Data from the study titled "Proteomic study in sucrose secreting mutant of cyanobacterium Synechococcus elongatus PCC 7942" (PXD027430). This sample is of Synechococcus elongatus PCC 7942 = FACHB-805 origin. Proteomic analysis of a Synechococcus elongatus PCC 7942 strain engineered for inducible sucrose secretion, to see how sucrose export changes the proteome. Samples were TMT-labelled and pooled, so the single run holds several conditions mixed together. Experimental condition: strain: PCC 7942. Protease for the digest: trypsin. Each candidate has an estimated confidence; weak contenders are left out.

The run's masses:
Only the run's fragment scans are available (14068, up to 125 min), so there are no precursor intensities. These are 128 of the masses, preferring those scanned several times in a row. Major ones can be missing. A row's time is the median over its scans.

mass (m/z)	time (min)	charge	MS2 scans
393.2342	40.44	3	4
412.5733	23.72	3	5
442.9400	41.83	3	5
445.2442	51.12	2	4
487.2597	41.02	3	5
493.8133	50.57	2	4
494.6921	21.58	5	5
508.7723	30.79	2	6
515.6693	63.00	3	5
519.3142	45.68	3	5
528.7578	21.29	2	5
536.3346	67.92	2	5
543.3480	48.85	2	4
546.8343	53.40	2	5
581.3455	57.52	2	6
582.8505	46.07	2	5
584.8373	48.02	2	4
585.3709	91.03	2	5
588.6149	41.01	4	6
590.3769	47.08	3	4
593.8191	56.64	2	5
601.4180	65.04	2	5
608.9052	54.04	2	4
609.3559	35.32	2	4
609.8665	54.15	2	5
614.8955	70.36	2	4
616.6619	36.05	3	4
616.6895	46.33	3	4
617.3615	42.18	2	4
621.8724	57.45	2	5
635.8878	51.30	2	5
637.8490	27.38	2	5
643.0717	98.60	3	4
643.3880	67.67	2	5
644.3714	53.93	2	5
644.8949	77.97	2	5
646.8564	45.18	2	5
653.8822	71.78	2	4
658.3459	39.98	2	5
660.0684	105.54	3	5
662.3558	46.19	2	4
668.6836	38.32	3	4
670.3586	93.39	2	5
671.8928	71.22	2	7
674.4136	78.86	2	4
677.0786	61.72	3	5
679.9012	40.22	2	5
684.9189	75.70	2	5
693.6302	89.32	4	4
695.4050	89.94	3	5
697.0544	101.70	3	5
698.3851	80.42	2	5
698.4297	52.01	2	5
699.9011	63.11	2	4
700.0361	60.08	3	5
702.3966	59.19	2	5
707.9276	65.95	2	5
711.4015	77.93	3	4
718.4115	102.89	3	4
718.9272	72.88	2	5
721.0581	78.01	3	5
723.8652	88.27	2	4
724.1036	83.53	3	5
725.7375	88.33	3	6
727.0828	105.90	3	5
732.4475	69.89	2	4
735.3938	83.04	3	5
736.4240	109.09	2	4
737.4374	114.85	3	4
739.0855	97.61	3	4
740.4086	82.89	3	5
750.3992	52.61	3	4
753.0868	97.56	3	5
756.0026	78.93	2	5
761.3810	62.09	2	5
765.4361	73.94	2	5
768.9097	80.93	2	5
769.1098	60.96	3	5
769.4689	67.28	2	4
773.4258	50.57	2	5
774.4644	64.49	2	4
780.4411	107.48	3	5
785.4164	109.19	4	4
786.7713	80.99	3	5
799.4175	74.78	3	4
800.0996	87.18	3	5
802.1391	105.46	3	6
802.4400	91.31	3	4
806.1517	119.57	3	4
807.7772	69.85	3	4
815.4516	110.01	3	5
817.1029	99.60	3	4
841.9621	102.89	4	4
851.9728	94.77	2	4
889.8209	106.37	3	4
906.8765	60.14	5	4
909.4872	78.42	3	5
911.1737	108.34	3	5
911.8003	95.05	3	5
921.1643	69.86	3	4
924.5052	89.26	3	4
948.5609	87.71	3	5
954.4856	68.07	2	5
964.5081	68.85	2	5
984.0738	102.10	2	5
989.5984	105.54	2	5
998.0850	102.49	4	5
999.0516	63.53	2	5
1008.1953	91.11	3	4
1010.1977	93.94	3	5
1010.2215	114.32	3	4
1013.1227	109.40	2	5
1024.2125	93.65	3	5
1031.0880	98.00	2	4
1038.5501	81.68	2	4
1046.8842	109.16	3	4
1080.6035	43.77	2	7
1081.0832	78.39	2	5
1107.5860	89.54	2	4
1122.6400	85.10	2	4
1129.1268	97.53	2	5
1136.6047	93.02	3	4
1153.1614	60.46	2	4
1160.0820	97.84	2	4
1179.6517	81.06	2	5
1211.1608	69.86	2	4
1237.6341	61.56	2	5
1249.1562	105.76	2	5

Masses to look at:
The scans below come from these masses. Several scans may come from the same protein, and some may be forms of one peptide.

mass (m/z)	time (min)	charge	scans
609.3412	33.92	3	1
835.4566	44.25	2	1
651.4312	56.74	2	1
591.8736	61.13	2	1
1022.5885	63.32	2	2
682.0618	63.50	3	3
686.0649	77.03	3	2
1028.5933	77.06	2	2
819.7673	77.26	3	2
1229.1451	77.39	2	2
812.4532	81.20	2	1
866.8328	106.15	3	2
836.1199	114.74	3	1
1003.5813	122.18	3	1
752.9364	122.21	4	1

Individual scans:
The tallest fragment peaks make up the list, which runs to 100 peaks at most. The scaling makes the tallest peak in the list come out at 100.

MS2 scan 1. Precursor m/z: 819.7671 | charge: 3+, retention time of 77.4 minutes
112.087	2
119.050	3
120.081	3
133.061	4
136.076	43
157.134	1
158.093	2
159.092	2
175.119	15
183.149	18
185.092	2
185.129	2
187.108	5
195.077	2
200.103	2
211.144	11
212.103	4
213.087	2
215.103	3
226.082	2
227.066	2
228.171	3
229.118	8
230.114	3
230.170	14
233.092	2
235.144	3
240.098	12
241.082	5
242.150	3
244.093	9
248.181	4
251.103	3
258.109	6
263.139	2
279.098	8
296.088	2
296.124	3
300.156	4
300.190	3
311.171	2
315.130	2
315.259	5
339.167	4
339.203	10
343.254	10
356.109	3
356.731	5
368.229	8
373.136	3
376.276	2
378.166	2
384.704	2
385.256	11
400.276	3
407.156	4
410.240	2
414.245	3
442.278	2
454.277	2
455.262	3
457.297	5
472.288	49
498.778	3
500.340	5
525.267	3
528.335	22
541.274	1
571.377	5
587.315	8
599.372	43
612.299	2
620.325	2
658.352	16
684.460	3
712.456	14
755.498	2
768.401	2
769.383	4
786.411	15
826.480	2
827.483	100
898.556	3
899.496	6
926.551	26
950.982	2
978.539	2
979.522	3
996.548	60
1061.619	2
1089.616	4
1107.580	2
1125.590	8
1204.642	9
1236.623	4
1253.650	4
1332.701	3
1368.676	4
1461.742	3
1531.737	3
Candidate sequences:
1. (tmt)-IGGAALDVYDQEPLQADSPLR	very high, 99%
Source protein: D-3-phosphoglycerate dehydrogenase (Synpcc7942_1501, Q31N38)
Explained peaks:
827.483	b7
996.548	y9
472.288	y4
136.076	imm(Y)
599.372	b5
926.551	b8
528.335	b4
183.149	internal-PL-CO
658.352	y6
175.119	y1
786.411	y7
230.170	whole tag
712.456	b6
240.098	internal-QE-H2O
385.256	y3
211.144	internal-PL
339.203	internal-PLQ
343.254	b1
1204.642	b10
244.093	internal-DQ
587.315	y5
279.098	internal-YD
1125.590	y10
368.229	y3-NH3
229.118	internal-LD
899.496	y8
258.109	internal-QE
457.297	b3
315.259	a1
500.340	a4
187.108	internal-DV-CO
571.377	a5
407.156	internal-YDQ
1368.676	y12
1236.623	y11-NH3
769.383	y7-NH3
300.156	internal-ALD
1089.616	b9
1253.650	y11
979.522	y9-NH3
898.556	a8
373.136	internal-DQE
251.103	internal-YD-CO
400.276	b2
455.262	y4-NH3
215.103	internal-DV
1461.742	b12
525.267	internal-PLQAD
230.114	internal-QE-CO
1332.701	b11
235.144	internal-VY-CO
498.778	y9^2
684.460	a6
242.150	internal-LQ
1531.737	y13
1107.580	y10-H2O
158.093	y1-NH3
378.166	internal-DVY
1061.619	a9
768.401	y7-H2O
454.277	y4-H2O
384.704	y7-H2O^2
263.139	internal-VY
612.299	internal-PLQADS
185.129	internal-AL
410.240	internal-PLQA
112.087	imm(R-NH3)
978.539	y9-H2O
315.130	internal-QAD
200.103	internal-QA
185.092	internal-SP
157.134	internal-AL-CO

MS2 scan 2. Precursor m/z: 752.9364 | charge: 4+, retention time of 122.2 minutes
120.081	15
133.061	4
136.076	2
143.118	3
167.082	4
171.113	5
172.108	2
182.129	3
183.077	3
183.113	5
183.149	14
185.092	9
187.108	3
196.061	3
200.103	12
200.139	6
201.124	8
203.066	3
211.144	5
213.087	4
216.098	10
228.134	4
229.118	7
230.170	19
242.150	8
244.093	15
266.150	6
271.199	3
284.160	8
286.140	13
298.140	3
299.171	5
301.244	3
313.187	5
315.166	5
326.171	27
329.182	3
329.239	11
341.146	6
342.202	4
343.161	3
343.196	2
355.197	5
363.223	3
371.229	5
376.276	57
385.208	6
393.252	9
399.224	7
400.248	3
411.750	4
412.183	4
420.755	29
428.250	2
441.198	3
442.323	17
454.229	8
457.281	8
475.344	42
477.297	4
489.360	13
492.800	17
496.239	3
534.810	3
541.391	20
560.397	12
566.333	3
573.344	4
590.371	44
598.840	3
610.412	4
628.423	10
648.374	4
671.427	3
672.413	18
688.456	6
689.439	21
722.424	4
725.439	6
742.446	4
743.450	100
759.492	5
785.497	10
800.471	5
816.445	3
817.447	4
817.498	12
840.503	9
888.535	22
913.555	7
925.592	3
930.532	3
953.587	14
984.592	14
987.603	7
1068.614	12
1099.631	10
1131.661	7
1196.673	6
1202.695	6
Candidate sequences:
1. (tmt)-VLVSDPIDQVGLDILSQVAQVDVK(tmt)	very high, 99%
Source protein: D-3-phosphoglycerate dehydrogenase (Synpcc7942_1501, Q31N38)
Explained peaks:
743.450	b5
376.276	y1
590.371	y3
475.344	y2
326.171	internal-DPI
888.535	y6
689.439	y4
541.391	b3
230.170	whole tag
672.413	y4-NH3
442.323	b2
244.093	internal-DQ
953.587	b7
183.149	internal-PI-CO
286.140	internal-GLD
200.103	internal-AQ
1068.614	b8
817.498	y5
329.239	b1
216.098	internal-SQ
628.423	b4
185.092	internal-DP-CO
840.503	b6
454.229	internal-PIDQ
201.124	internal-LS
399.224	internal-GLDI
229.118	internal-ID
987.603	y7
1196.673	b9
385.208	internal-VGLD
725.439	b5-H2O
200.139	internal-QV-CO
1202.695	y9
315.166	internal-SQV
171.113	internal-GL
211.144	internal-PI
183.113	internal-LS-H2O
299.171	internal-QVA
800.471	y5-NH3
342.202	internal-LDI
228.134	internal-QV
573.344	y3-NH3
610.412	b4-H2O
213.087	internal-DP
343.161	internal-DQV
143.118	internal-GL-CO
329.182	internal-LSQ
301.244	a1
925.592	a7
671.427	y4-H2O
187.108	internal-VS
400.248	y5-H2O^2
203.066	internal-SD
441.198	internal-DPID
172.108	internal-AQ-CO
428.250	internal-LSQV

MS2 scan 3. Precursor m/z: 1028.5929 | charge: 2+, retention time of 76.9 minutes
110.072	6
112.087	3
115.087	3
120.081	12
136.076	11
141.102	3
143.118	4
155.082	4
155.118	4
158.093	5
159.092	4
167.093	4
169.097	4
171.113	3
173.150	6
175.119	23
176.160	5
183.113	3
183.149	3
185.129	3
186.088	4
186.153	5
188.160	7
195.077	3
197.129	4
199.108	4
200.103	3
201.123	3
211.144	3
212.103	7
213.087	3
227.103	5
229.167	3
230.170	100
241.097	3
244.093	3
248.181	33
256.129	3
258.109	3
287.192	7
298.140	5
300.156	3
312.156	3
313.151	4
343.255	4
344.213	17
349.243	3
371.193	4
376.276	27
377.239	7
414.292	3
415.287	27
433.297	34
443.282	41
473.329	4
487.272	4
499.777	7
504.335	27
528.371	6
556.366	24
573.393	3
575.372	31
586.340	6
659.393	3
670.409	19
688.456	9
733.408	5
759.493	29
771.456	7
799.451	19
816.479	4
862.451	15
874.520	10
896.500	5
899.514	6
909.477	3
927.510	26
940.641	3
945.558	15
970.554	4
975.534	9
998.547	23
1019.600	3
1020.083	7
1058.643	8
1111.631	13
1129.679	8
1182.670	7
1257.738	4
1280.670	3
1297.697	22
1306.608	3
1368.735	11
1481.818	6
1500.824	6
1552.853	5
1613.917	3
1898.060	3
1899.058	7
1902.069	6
Candidate sequences:
1. (tmt)-GGVINEQALADAIAAGK(tmt)	very high, 99%
Source protein: D-3-phosphoglycerate dehydrogenase (Synpcc7942_1501, Q31N38)
Explained peaks:
230.170	whole tag
443.282	b3
433.297	y2
575.372	y4
759.493	y6
376.276	y1
504.335	y3
415.287	a3
927.510	b7
556.366	b4
998.547	b8
1297.697	b11
799.451	b6
670.409	b5
344.213	b2
945.558	y8
1111.631	b9
1368.735	b12
874.520	y7
688.456	y5
1129.679	y10
1058.643	y9
771.456	a6
1182.670	b10
287.192	b1
1020.083	p-NH3^2
1481.818	b13
899.514	a7
528.371	a4
1500.824	y13
1552.853	b14
1257.738	y11
970.554	a8
371.193	internal-ALAD
244.093	internal-NE
258.109	internal-EQ
300.156	internal-LAD
185.129	internal-AL
200.103	internal-QA
1280.670	b11-NH3
1613.917	y14

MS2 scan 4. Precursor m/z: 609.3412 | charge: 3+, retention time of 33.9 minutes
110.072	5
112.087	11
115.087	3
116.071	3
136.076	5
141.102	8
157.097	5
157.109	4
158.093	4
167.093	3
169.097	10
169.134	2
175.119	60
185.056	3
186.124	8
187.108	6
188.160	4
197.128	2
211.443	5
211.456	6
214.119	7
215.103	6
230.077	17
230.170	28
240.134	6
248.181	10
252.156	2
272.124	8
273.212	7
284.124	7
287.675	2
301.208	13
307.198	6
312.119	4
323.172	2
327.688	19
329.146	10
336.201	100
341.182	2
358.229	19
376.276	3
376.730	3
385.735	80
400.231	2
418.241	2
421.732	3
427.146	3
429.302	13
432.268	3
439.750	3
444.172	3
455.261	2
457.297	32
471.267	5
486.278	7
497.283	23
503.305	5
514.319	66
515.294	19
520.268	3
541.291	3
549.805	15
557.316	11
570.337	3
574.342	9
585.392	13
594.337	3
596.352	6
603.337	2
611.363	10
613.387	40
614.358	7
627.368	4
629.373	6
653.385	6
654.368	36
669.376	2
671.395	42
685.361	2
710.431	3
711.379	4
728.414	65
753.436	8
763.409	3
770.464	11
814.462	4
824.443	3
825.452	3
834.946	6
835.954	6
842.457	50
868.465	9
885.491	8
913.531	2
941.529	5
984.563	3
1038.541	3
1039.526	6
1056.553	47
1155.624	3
Candidate sequences:
1. (tmt)-AGVGVDNVDVPAATRR	very high, 99%
Source protein: D-3-phosphoglycerate dehydrogenase (Synpcc7942_1501, Q31N38)
Explained peaks:
336.201	y6^2
385.735	y7^2
514.319	b4
728.414	b6
175.119	y1
842.457	b7
1056.553	b9
671.395	y6
613.387	b5
654.368	y6-NH3
457.297	b3
230.170	whole tag
497.283	internal-PAATR
358.229	b2
327.688	y6-NH3^2
230.077	internal-DN
549.805	y10^2
301.208	b1
429.302	a3
585.392	a5
557.316	y5-NH3
112.087	imm(R-NH3)
770.464	y7
169.097	internal-PA
329.146	internal-VDN
574.342	y5
868.465	y8-NH3
141.102	internal-PA-CO
272.124	internal-GVD
885.491	y8
753.436	y7-NH3
186.124	internal-NV-CO
214.119	internal-NV
273.212	a1
486.278	y4-NH3
653.385	y6-H2O
187.108	internal-VD-CO
1039.526	b9-NH3
215.103	internal-VD
240.134	internal-PAA
503.305	y4
157.097	internal-GV
941.529	b8
158.093	y1-NH3
814.462	a7
157.109	y1-H2O
444.172	internal-DNVD
763.409	y15^2
1038.541	b9-H2O
432.268	y3
1155.624	b10
541.291	y10-NH3^2
376.730	y7-H2O^2
825.452	b7-H2O iso1
984.563	y9
824.443	b7-H2O
287.675	y5^2
169.134	internal-VP-CO
603.337	p-H2O^3
197.128	internal-VP
913.531	a8
685.361	y13^2
341.182	internal-PAAT
252.156	y4^2
400.231	internal-AATR

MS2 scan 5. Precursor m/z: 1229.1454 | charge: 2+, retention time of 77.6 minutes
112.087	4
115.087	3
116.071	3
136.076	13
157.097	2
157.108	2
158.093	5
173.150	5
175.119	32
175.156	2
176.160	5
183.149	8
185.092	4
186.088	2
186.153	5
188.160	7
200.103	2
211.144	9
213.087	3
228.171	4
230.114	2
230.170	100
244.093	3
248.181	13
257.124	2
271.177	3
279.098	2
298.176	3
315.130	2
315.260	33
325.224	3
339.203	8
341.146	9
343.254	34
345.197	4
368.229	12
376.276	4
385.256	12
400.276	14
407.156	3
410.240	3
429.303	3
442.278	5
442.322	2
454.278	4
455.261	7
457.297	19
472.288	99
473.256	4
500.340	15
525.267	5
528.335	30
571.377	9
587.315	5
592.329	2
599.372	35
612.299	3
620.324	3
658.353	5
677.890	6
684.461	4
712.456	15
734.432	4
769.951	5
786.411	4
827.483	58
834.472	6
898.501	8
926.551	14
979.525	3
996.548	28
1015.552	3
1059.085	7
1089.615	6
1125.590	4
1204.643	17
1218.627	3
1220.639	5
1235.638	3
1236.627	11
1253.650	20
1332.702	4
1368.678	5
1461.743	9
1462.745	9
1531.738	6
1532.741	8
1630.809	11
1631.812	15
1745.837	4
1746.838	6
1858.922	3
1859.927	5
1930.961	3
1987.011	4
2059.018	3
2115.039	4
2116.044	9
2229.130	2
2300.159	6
The same neutral mass as scan 1, at another charge and at about the same time. The peaks in common include that scan's y5, y6, y7, y9, y10, y11, y12 and y13.
Candidate sequences:
1. (tmt)-IGGAALDVYDQEPLQADSPLR	very high, 99%
Source protein: D-3-phosphoglycerate dehydrogenase (Synpcc7942_1501, Q31N38)
Explained peaks:
230.170	whole tag
472.288	y4
827.483	b7
599.372	b5
343.254	b1
315.260	a1
175.119	y1
528.335	b4
996.548	y9
1253.650	y11
457.297	b3
1204.643	b10
500.340	a4
1631.812	y14 iso1
712.456	b6
400.276	b2
926.551	b8
136.076	imm(Y)
368.229	y3-NH3
385.256	y3
1630.809	y14
1236.627	y11-NH3
1462.745	b12 iso1
211.144	internal-PL
1461.743	b12
2116.044	y20 iso1
571.377	a5
183.149	internal-PL-CO
1532.741	y13 iso1
339.203	internal-PLQ
455.261	y4-NH3
1746.838	y15 iso1
1531.738	y13
1089.615	b9
658.353	y6
158.093	y1-NH3
587.315	y5
1368.678	y12
525.267	internal-PLQAD
1220.639	p-NH3^2
1859.927	y16 iso1
684.461	a6
1332.702	b11
1745.837	y15
112.087	imm(R-NH3)
454.278	y4-H2O
185.092	internal-SP
2115.039	y20
786.411	y7
1125.590	y10
244.093	internal-DQ
429.303	a3
1235.638	y11-H2O
271.177	y2-NH3
979.525	y9-NH3
612.299	internal-PLQADS
407.156	internal-YDQ
298.176	internal-SPL
410.240	internal-PLQA
1858.922	y16
157.097	internal-SP-CO
279.098	internal-YD
157.108	y1-H2O
257.124	internal-GGAA
186.088	internal-GGA
315.130	internal-QAD
200.103	internal-QA

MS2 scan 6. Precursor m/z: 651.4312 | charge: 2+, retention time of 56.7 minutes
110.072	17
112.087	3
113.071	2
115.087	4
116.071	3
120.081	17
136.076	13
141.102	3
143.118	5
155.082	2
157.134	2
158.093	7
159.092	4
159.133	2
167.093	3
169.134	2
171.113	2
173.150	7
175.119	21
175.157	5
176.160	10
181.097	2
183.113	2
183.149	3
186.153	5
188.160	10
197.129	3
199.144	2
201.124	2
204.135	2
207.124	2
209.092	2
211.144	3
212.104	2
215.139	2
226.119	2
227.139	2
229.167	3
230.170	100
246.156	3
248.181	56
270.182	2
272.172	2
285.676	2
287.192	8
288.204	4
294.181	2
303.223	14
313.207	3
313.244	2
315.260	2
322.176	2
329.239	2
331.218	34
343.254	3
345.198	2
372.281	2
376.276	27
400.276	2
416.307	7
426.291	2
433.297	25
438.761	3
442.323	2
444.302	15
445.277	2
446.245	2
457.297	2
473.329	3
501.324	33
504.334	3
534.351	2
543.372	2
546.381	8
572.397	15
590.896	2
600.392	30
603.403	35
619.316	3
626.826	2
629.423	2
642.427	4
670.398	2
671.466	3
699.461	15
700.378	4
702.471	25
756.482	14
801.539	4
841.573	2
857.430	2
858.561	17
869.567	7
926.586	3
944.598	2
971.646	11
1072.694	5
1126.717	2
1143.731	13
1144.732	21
Candidate sequences:
1. (tmt)-TLGVVGLGK(tmt)	very high, 99%
Source protein: D-3-phosphoglycerate dehydrogenase (Synpcc7942_1501, Q31N38)
Explained peaks:
230.170	whole tag
603.403	y4
331.218	b1
501.324	b3
600.392	b4
376.276	y1
433.297	y2
702.471	y5
858.561	y7
572.397	a4
699.461	b5
444.302	b2
756.482	b6
303.223	a1
971.646	y8
546.381	y3
416.307	a2
869.567	b7
143.118	internal-LG-CO
801.539	y6
642.427	p-H2O^2
926.586	b8
473.329	a3
671.466	a5
841.573	a7
426.291	b2-H2O
199.144	internal-VV
171.113	internal-LG
270.182	internal-LGV

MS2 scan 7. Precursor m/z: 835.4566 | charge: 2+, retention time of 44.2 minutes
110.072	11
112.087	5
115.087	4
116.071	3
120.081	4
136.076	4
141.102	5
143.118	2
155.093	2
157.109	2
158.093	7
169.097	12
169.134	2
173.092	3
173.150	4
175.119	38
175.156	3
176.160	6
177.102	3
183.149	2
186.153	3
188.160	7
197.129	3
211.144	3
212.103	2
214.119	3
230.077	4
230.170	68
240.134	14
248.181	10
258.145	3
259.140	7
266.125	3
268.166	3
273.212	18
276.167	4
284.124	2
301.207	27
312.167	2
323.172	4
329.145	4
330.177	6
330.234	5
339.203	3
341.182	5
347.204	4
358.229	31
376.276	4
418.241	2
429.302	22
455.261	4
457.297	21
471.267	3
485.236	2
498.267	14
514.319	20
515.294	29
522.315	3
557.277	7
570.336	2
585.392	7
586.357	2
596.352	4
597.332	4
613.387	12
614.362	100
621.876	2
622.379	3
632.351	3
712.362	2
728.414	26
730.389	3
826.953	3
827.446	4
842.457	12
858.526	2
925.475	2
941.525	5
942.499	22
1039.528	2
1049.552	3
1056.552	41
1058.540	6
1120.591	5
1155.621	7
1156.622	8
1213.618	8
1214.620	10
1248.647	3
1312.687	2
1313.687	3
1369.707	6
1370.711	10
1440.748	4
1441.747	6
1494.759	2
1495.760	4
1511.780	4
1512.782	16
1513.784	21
Compared with scan 4, the neutral mass is about 156.10 Da lighter. Recurring here: that scan's b4, b5, b6, b7, b8, b9, b10 and y1. Shifted by that mass: scan 4's y3 to 276.167 (y2 here), y4 to 347.204 (y3 here), y5 to 418.241 (y4 here), y6 to 515.294 (y5 here), y7 to 614.362 (y6 here).
Candidate sequences:
1. (tmt)-AGVGVDNVDVPAATR	very high, 99%
Source protein: D-3-phosphoglycerate dehydrogenase (Synpcc7942_1501, Q31N38)
Explained peaks:
614.362	y6
230.170	whole tag
1056.552	b9
175.119	y1
358.229	b2
515.294	y5
301.207	b1
728.414	b6
429.302	a3
942.499	y9
457.297	b3
514.319	b4
273.212	a1
498.267	y5-NH3
240.134	internal-PAA
613.387	b5
842.457	b7
169.097	internal-PA
1214.620	y12 iso1
1370.711	y14 iso1
1213.618	y12
1156.622	b10 iso1
585.392	a5
158.093	y1-NH3
1155.621	b10
259.140	y2-NH3
1369.707	y14
330.177	y3-NH3
341.182	internal-PAAT
330.234	a2
112.087	imm(R-NH3)
941.525	b8
141.102	internal-PA-CO
597.332	y6-NH3
329.145	internal-VDN
276.167	y2
347.204	y3
596.352	y6-H2O
230.077	internal-DN
214.119	internal-NV
197.129	internal-VP
268.166	internal-VPA
173.092	internal-AT
1313.687	y13 iso1
339.203	internal-VPAA
418.241	y4
712.362	y7-NH3
1039.528	b9-NH3
925.475	y9-NH3
1312.687	y13
157.109	y1-H2O
169.134	internal-VP-CO

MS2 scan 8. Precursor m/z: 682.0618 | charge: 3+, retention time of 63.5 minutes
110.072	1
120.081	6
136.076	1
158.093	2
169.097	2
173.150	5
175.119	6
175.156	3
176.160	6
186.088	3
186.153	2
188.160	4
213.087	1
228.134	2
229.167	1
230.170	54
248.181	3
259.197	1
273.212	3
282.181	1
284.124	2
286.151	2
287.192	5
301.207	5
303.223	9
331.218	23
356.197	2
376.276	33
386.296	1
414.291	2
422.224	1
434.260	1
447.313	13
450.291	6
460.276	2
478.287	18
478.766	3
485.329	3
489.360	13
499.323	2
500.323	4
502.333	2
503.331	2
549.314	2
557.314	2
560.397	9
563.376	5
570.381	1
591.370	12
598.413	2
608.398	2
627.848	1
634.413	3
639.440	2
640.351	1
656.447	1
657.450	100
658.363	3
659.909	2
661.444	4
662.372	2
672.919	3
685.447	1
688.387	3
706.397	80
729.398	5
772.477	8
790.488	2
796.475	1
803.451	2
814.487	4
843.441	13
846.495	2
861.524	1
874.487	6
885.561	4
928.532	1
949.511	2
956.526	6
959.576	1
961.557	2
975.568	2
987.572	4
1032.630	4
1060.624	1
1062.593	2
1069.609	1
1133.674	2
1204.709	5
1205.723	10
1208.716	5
Candidate sequences:
1. (tmt)-TPETANLINAETLAK(tmt)	very high, 99%
Source protein: D-3-phosphoglycerate dehydrogenase (Synpcc7942_1501, Q31N38)
Explained peaks:
230.170	whole tag
376.276	y1
331.218	b1
843.441	b6
447.313	y2
560.397	y3
303.223	a1
772.477	y5-H2O
956.526	b7
729.398	b5
661.444	y4
658.363	b4
557.314	b3
975.568	y7
790.488	y5
928.532	a7
1069.609	b8
640.351	b4-H2O
861.524	y6
Probable co-eluting peptide: (tmt)-AIALSEFVQR, 2+, precursor 681.90. Ions: y1 175.119, b2 414.291, b3 485.329, y4 549.314, b4 598.413, b5 685.447, b6 814.487, y8 949.511, b7 961.557, b8 1060.624, y9 1062.593

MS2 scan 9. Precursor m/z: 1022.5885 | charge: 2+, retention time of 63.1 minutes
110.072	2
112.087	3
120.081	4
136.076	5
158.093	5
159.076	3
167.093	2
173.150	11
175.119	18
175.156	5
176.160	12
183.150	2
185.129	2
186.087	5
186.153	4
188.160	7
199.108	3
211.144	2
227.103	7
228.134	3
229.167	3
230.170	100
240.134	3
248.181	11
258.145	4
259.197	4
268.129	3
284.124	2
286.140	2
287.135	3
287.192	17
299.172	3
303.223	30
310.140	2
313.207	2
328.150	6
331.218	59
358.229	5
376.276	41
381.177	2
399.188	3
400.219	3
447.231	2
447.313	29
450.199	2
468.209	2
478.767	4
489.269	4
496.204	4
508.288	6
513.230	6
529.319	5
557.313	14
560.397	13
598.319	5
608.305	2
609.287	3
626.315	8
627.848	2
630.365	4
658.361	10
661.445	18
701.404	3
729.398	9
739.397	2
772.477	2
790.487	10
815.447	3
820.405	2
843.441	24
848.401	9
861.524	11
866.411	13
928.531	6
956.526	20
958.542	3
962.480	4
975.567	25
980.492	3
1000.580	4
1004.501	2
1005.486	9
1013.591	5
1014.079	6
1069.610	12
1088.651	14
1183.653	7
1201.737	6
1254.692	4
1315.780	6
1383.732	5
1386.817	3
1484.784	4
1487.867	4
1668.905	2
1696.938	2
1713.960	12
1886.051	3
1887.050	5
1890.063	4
Same neutral mass as scan 8, at another charge and at about the same time. Shared peaks include scan 8's b8, y1, y2, y3, y4, y5, y6 and y7.
Candidate sequences:
1. (tmt)-TPETANLINAETLAK(tmt)	very high, 99%
Source protein: D-3-phosphoglycerate dehydrogenase (Synpcc7942_1501, Q31N38)
Explained peaks:
230.170	whole tag
331.218	b1
376.276	y1
303.223	a1
447.313	y2
975.567	y7
843.441	b6
956.526	b7
661.445	y4
557.313	b3
1088.651	y8
560.397	y3
1069.610	b8
1713.960	y14
861.524	y6
658.361	b4
790.487	y5
729.398	b5
626.315	internal-PETANL
227.103	internal-PE
1183.653	b9
1014.079	p-NH3^2
513.230	internal-PETAN
328.150	internal-PET
1315.780	y10
1201.737	y9
928.531	a7
1013.591	p-H2O^2
1383.732	b11
186.087	internal-AN
158.093	internal-AN-CO
529.319	a3
1254.692	b10
630.365	a4
1487.867	y12
1484.784	b12
1386.817	y11
815.447	a6
199.108	internal-PE-CO
701.404	a5
399.188	internal-PETA
287.135	internal-TAN
228.134	internal-NL
299.172	internal-ANL
400.219	internal-TANL
958.542	y7-NH3
185.129	internal-LA
310.140	internal-PET-H2O
772.477	y5-H2O
1668.905	b14
1696.938	y14-NH3

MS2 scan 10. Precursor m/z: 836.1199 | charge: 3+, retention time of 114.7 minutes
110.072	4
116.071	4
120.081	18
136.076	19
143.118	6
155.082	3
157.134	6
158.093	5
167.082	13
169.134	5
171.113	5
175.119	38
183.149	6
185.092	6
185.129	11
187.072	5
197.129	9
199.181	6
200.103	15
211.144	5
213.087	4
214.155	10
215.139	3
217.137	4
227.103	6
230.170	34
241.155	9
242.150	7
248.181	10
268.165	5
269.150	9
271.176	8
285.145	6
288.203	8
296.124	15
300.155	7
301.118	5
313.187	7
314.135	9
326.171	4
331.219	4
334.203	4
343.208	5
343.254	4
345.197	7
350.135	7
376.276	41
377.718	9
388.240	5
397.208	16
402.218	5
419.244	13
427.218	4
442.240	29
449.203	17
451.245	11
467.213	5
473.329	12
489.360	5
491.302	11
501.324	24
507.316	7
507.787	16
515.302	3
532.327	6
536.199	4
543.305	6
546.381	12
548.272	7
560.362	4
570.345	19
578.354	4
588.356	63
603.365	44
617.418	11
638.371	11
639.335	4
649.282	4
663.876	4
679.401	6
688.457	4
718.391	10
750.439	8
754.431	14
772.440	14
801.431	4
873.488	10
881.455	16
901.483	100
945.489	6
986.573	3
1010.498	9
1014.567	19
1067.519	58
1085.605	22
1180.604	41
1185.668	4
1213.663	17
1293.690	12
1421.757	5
Candidate sequences:
1. (tmt)-TGLSPSELAQIIGEYDALMLR	very high, 99%
Source protein: D-3-phosphoglycerate dehydrogenase (Synpcc7942_1501, Q31N38)
Explained peaks:
901.483	b7
588.356	b4
1067.519	y9
603.365	y5
1180.604	y10
175.119	y1
230.170	whole tag
501.324	b3
1085.605	b9
1014.567	b8
136.076	imm(Y)
570.345	b4-H2O
1213.663	b10
881.455	y7
200.103	internal-AQ
296.124	internal-PSE-H2O
772.440	b6
754.431	b6-H2O
167.082	internal-SP-H2O
419.244	y3
1293.690	y11
473.329	a3
185.129	internal-LA
873.488	a7
718.391	y6
214.155	internal-QI-CO
314.135	internal-PSE
1010.498	y8
288.203	y2
271.176	y2-NH3
350.135	internal-GEY
242.150	internal-QI
300.155	internal-IGE
313.187	internal-LAQ
143.118	internal-GL-CO
532.327	y4
157.134	internal-LA-CO
185.092	internal-SP
187.072	internal-GE
171.113	internal-GL
388.240	b2
158.093	y1-NH3
402.218	y3-NH3
1421.757	y12
427.218	internal-PSEL
1185.668	a10
331.219	b1
560.362	a4
986.573	a8
515.302	y4-NH3

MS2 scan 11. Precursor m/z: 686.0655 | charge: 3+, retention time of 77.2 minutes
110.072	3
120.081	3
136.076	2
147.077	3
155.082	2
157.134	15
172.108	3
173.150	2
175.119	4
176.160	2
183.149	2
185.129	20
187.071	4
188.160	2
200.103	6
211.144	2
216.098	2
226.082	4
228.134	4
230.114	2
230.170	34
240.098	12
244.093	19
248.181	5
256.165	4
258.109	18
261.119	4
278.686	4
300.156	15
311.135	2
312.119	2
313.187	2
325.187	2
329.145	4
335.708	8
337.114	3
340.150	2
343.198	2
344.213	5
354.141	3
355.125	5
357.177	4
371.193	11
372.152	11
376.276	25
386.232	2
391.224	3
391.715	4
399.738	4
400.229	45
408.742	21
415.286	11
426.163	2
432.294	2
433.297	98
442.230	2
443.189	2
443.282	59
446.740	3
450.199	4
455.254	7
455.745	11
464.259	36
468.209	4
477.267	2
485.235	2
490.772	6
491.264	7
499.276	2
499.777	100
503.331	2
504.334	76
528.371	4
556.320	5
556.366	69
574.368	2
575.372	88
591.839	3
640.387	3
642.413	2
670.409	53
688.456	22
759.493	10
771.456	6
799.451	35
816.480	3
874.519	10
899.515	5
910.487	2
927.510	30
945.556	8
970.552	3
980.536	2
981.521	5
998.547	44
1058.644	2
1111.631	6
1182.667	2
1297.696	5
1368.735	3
Same neutral mass as scan 3, at another charge and at about the same time. Recurring here: scan 3's y2, y3, y4, y5, y6, y7, y8 and y9.
Candidate sequences:
1. (tmt)-GGVINEQALADAIAAGK(tmt)	very high, 99%
Source protein: D-3-phosphoglycerate dehydrogenase (Synpcc7942_1501, Q31N38)
Explained peaks:
433.297	y2
575.372	y4
504.334	y3
556.366	b4
443.282	b3
670.409	b5
998.547	b8
799.451	b6
230.170	whole tag
927.510	b7
376.276	y1
688.456	y5
185.129	internal-AL
244.093	internal-NE
258.109	internal-EQ
300.156	internal-LAD
157.134	internal-AL-CO
240.098	internal-EQ-H2O
372.152	internal-NEQ
415.286	a3
371.193	internal-ALAD
874.519	y7
759.493	y6
945.556	y8
1111.631	b9
200.103	internal-QA
771.456	a6
344.213	b2
981.521	b8-NH3
899.515	a7
1297.696	b11
226.082	internal-NE-H2O
187.071	internal-AD
256.165	internal-ALA
528.371	a4
329.145	internal-EQA
357.177	internal-INE
228.134	internal-IN
970.552	a8
1368.735	b12
354.141	internal-NEQ-H2O
172.108	internal-QA-CO
642.413	a5
442.230	internal-EQAL
311.135	internal-EQA-H2O
443.189	internal-NEQA
216.098	internal-NE-CO
980.536	b8-H2O
485.235	internal-INEQ
1182.667	b10
910.487	b7-NH3
313.187	internal-QAL
1058.644	y9
230.114	internal-EQ-CO

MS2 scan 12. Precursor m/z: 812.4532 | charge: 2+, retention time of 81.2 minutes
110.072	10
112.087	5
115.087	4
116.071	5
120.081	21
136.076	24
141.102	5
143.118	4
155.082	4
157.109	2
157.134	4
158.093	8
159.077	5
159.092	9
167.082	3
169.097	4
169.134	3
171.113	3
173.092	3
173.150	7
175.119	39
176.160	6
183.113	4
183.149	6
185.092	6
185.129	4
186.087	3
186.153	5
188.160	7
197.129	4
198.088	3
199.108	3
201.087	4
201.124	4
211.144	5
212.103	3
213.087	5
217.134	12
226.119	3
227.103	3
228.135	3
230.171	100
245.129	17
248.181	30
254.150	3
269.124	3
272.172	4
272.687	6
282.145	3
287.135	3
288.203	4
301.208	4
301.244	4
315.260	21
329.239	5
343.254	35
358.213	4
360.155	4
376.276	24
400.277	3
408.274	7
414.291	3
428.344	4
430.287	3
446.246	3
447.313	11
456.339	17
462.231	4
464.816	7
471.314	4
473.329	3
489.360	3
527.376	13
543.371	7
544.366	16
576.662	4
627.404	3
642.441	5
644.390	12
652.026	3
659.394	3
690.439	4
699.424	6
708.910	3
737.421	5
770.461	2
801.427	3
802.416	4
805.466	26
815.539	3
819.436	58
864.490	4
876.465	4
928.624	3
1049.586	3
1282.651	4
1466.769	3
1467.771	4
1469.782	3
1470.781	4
Candidate sequences:
1. (tmt)-LLAYDPFISAER	very high, 99%
Source protein: D-3-phosphoglycerate dehydrogenase (Synpcc7942_1501, Q31N38)
Explained peaks:
230.171	whole tag
819.436	y7
175.119	y1
343.254	b1
805.466	b5
136.076	imm(Y)
120.081	imm(F)
315.260	a1
456.339	b2
527.376	b3
158.093	y1-NH3
112.087	imm(R-NH3)
358.213	internal-PFI
428.344	a2
462.231	y4
690.439	b4
360.155	internal-DPF
802.416	y7-NH3
1049.586	b7
287.135	y2-NH3
801.427	y7-H2O
157.109	y1-H2O

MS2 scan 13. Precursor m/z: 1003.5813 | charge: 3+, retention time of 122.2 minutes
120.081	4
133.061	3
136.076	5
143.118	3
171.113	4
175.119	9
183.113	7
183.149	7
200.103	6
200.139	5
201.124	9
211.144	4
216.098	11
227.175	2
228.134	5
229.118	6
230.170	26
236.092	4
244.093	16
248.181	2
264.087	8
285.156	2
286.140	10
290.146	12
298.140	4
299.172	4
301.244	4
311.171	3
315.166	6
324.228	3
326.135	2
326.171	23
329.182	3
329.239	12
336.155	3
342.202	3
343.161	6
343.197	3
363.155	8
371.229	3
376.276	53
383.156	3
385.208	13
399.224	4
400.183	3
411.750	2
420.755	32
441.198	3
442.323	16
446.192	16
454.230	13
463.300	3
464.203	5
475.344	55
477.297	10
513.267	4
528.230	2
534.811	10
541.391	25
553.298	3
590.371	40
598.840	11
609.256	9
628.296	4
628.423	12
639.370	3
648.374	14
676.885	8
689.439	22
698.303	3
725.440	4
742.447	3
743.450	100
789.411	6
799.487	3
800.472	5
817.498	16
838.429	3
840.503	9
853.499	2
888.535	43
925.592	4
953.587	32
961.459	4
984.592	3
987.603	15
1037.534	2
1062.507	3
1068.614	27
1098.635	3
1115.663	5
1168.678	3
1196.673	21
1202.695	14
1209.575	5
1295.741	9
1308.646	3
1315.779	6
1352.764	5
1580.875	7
Same neutral mass as scan 2, in a different charge state and at about the same time. Recurring here: that scan's y1, y2, y3, y4, y5, y6, y7 and y9.
Candidate sequences:
1. (tmt)-VLVSDPIDQVGLDILSQVAQVDVK(tmt)	very high, 99%
Source protein: D-3-phosphoglycerate dehydrogenase (Synpcc7942_1501, Q31N38)
Explained peaks:
743.450	b5
475.344	y2
376.276	y1
888.535	y6
590.371	y3
953.587	b7
1068.614	b8
230.170	whole tag
541.391	b3
326.171	internal-DPI
689.439	y4
1196.673	b9
244.093	internal-DQ
442.323	b2
817.498	y5
987.603	y7
1202.695	y9
385.208	internal-VGLD
454.230	internal-PIDQ
628.423	b4
329.239	b1
216.098	internal-SQ
286.140	internal-GLD
1295.741	b10
840.503	b6
201.124	internal-LS
183.113	internal-LS-H2O
183.149	internal-PI-CO
1580.875	b13
229.118	internal-ID
1315.779	y10
315.166	internal-SQV
200.103	internal-AQ
343.161	internal-DQV
1352.764	b11
228.134	internal-QV
200.139	internal-QV-CO
800.472	y5-NH3
1115.663	y8
299.172	internal-QVA
925.592	a7
171.113	internal-GL
211.144	internal-PI
399.224	internal-GLDI
725.440	b5-H2O
301.244	a1
342.202	internal-LDI
799.487	y5-H2O
143.118	internal-GL-CO
400.183	internal-DQVG
311.171	internal-LSQ-H2O
329.182	internal-LSQ
1098.635	y8-NH3
553.298	internal-PIDQV
441.198	internal-DPID
1168.678	a9
285.156	internal-QVG
227.175	internal-IL

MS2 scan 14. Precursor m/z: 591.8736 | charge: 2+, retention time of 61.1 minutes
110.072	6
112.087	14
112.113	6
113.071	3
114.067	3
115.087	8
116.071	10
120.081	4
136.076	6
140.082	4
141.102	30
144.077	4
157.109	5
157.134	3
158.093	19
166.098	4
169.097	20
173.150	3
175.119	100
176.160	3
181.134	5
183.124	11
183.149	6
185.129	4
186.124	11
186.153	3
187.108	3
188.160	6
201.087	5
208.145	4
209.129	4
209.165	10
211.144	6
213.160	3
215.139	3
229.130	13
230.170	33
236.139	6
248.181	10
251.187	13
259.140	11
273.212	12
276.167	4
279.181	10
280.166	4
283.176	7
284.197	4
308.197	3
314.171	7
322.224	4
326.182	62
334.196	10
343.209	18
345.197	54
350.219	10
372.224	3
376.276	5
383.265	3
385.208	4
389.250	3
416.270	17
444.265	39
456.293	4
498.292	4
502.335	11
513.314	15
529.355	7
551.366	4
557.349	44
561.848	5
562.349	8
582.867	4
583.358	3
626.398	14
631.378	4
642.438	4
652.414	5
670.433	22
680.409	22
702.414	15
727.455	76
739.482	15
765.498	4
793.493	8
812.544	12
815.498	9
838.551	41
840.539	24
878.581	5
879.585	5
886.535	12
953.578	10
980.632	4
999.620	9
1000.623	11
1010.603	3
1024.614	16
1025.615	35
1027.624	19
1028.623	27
Candidate sequences:
1. (tmt)-DVLLGLPAR	very high, 99%
Source protein: D-3-phosphoglycerate dehydrogenase (Synpcc7942_1501, Q31N38)
Explained peaks:
175.119	y1
727.455	b5
326.182	y3-NH3
345.197	b1
557.349	b3
838.551	y8
444.265	b2
230.170	whole tag
141.102	internal-PA-CO
840.539	b6
670.433	b4
169.097	internal-PA
158.093	y1-NH3
343.209	y3
416.270	a2
739.482	y7
513.314	y5
112.087	imm(R-NH3)
626.398	y6
229.130	y2-NH3
812.544	a6
529.355	a3
183.149	internal-LP-CO
211.144	internal-LP
157.109	y1-H2O
456.293	y4
284.197	internal-LLG
582.867	p-H2O^2
642.438	a4
383.265	internal-VLLG
213.160	internal-VL
583.358	p-NH3^2

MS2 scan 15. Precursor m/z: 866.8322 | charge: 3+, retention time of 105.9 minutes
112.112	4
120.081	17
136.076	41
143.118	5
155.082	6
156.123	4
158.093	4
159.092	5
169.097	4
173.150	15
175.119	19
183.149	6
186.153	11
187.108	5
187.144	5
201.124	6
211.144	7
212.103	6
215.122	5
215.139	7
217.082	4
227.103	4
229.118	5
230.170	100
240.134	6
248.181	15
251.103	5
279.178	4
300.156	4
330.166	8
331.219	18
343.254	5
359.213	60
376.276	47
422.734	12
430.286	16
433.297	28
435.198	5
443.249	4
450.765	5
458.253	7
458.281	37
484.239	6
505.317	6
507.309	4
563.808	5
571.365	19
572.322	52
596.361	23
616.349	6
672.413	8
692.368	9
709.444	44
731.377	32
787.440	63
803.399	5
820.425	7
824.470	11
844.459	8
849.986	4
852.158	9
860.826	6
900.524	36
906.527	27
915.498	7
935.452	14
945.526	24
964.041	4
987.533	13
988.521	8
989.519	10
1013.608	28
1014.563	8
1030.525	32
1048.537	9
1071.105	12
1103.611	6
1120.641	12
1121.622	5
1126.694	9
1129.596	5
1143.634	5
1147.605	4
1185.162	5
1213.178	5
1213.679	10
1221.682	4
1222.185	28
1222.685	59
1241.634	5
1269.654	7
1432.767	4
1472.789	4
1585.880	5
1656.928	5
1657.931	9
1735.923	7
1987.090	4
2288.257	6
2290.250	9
Candidate sequences:
1. (tmt)-LRPYLQLAETLGNLLSQVAGGR	low, 60%
2. another sequence or form	low, 40%
Source protein: D-3-phosphoglycerate dehydrogenase (Synpcc7942_1501, Q31N38), if the peptide is right
Explained peaks:
230.170	whole tag
787.440	y8
136.076	imm(Y)
900.524	y9
906.527	b14^2
175.119	y1
1014.563	y10
860.826	p-H2O^3
343.254	b1
450.765	y9^2
849.986	b13^2
158.093	y1-NH3

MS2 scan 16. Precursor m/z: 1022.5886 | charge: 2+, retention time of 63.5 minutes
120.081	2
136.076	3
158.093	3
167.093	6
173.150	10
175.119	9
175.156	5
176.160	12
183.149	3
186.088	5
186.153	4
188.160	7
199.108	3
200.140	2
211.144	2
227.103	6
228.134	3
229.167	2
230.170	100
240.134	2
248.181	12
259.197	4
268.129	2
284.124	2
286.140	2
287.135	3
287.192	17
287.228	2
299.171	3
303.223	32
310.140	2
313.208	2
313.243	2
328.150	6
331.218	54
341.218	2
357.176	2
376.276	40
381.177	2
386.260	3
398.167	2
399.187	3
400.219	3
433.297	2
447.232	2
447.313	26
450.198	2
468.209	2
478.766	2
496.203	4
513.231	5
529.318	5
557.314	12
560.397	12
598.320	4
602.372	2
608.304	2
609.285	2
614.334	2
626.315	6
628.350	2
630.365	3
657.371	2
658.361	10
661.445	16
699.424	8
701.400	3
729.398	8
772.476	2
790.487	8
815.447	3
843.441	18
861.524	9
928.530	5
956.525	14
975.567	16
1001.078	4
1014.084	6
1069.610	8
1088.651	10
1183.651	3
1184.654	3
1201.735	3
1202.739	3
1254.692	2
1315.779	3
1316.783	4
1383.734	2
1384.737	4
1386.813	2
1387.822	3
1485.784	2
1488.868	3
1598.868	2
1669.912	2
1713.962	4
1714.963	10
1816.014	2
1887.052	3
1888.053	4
Same precursor as scan 9 and at about the same time. Recurring here: that scan's y5, y6, y7, y8, y9, y10, y11 and y14.
Candidate sequences:
1. (tmt)-TPETANLINAETLAK(tmt)	very high, 99%
Source protein: D-3-phosphoglycerate dehydrogenase (Synpcc7942_1501, Q31N38)
Explained peaks:
230.170	whole tag
331.218	b1
376.276	y1
303.223	a1
447.313	y2
843.441	b6
975.567	y7
661.445	y4
956.525	b7
557.314	b3
560.397	y3
658.361	b4
1088.651	y8
861.524	y6
790.487	y5
729.398	b5
1069.610	b8
626.315	internal-PETANL
328.150	internal-PET
227.103	internal-PE
1014.084	p-NH3^2
513.231	internal-PETAN
928.530	a7
529.318	a3
186.088	internal-AN
1713.962	y14
1316.783	y10 iso1
1384.737	b11 iso1
1184.654	b9 iso1
701.400	a5
1183.651	b9
158.093	internal-AN-CO
1315.779	y10
1202.739	y9 iso1
228.134	internal-NL
199.108	internal-PE-CO
287.135	internal-TAN
1201.735	y9
399.187	internal-PETA
299.171	internal-ANL
400.219	internal-TANL
815.447	a6
630.365	a4
310.140	internal-PET-H2O
1383.734	b11
1254.692	b10
772.476	y5-H2O
1386.813	y11
341.218	internal-NLI
200.140	internal-NL-CO

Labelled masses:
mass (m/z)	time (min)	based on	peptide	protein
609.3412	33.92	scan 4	(tmt)-AGVGVDNVDVPAATRR	D-3-phosphoglycerate dehydrogenase (Q31N38)
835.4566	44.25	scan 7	(tmt)-AGVGVDNVDVPAATR	D-3-phosphoglycerate dehydrogenase (Q31N38)
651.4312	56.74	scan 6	(tmt)-TLGVVGLGK(tmt)	D-3-phosphoglycerate dehydrogenase (Q31N38)
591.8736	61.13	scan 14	(tmt)-DVLLGLPAR	D-3-phosphoglycerate dehydrogenase (Q31N38)
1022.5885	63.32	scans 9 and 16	(tmt)-TPETANLINAETLAK(tmt)	D-3-phosphoglycerate dehydrogenase (Q31N38)
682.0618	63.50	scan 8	(tmt)-TPETANLINAETLAK(tmt)	D-3-phosphoglycerate dehydrogenase (Q31N38)
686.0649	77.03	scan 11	(tmt)-GGVINEQALADAIAAGK(tmt)	D-3-phosphoglycerate dehydrogenase (Q31N38)
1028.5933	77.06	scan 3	(tmt)-GGVINEQALADAIAAGK(tmt)	D-3-phosphoglycerate dehydrogenase (Q31N38)
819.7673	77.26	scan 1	(tmt)-IGGAALDVYDQEPLQADSPLR	D-3-phosphoglycerate dehydrogenase (Q31N38)
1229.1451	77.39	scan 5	(tmt)-IGGAALDVYDQEPLQADSPLR	D-3-phosphoglycerate dehydrogenase (Q31N38)
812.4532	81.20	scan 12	(tmt)-LLAYDPFISAER	D-3-phosphoglycerate dehydrogenase (Q31N38)
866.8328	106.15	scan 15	(tmt)-LRPYLQLAETLGNLLSQVAGGR (uncertain)	D-3-phosphoglycerate dehydrogenase (Q31N38), if the peptide is right
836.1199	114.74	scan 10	(tmt)-TGLSPSELAQIIGEYDALMLR	D-3-phosphoglycerate dehydrogenase (Q31N38)
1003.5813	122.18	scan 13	(tmt)-VLVSDPIDQVGLDILSQVAQVDVK(tmt)	D-3-phosphoglycerate dehydrogenase (Q31N38)
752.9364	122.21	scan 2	(tmt)-VLVSDPIDQVGLDILSQVAQVDVK(tmt)	D-3-phosphoglycerate dehydrogenase (Q31N38)

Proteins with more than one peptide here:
- Scans 1, 2, 3, 4, 5, 6, 7, 8, 9, 10, 11, 12, 13, 14 and 16: 10 peptides of D-3-phosphoglycerate dehydrogenase (Synpcc7942_1501, Q31N38). These scans cover residues 21-65, 87-102, 158-166, 182-193, 221-235, 248-285 and 318-326 of its 546 residues. Scan 15 may belong here too.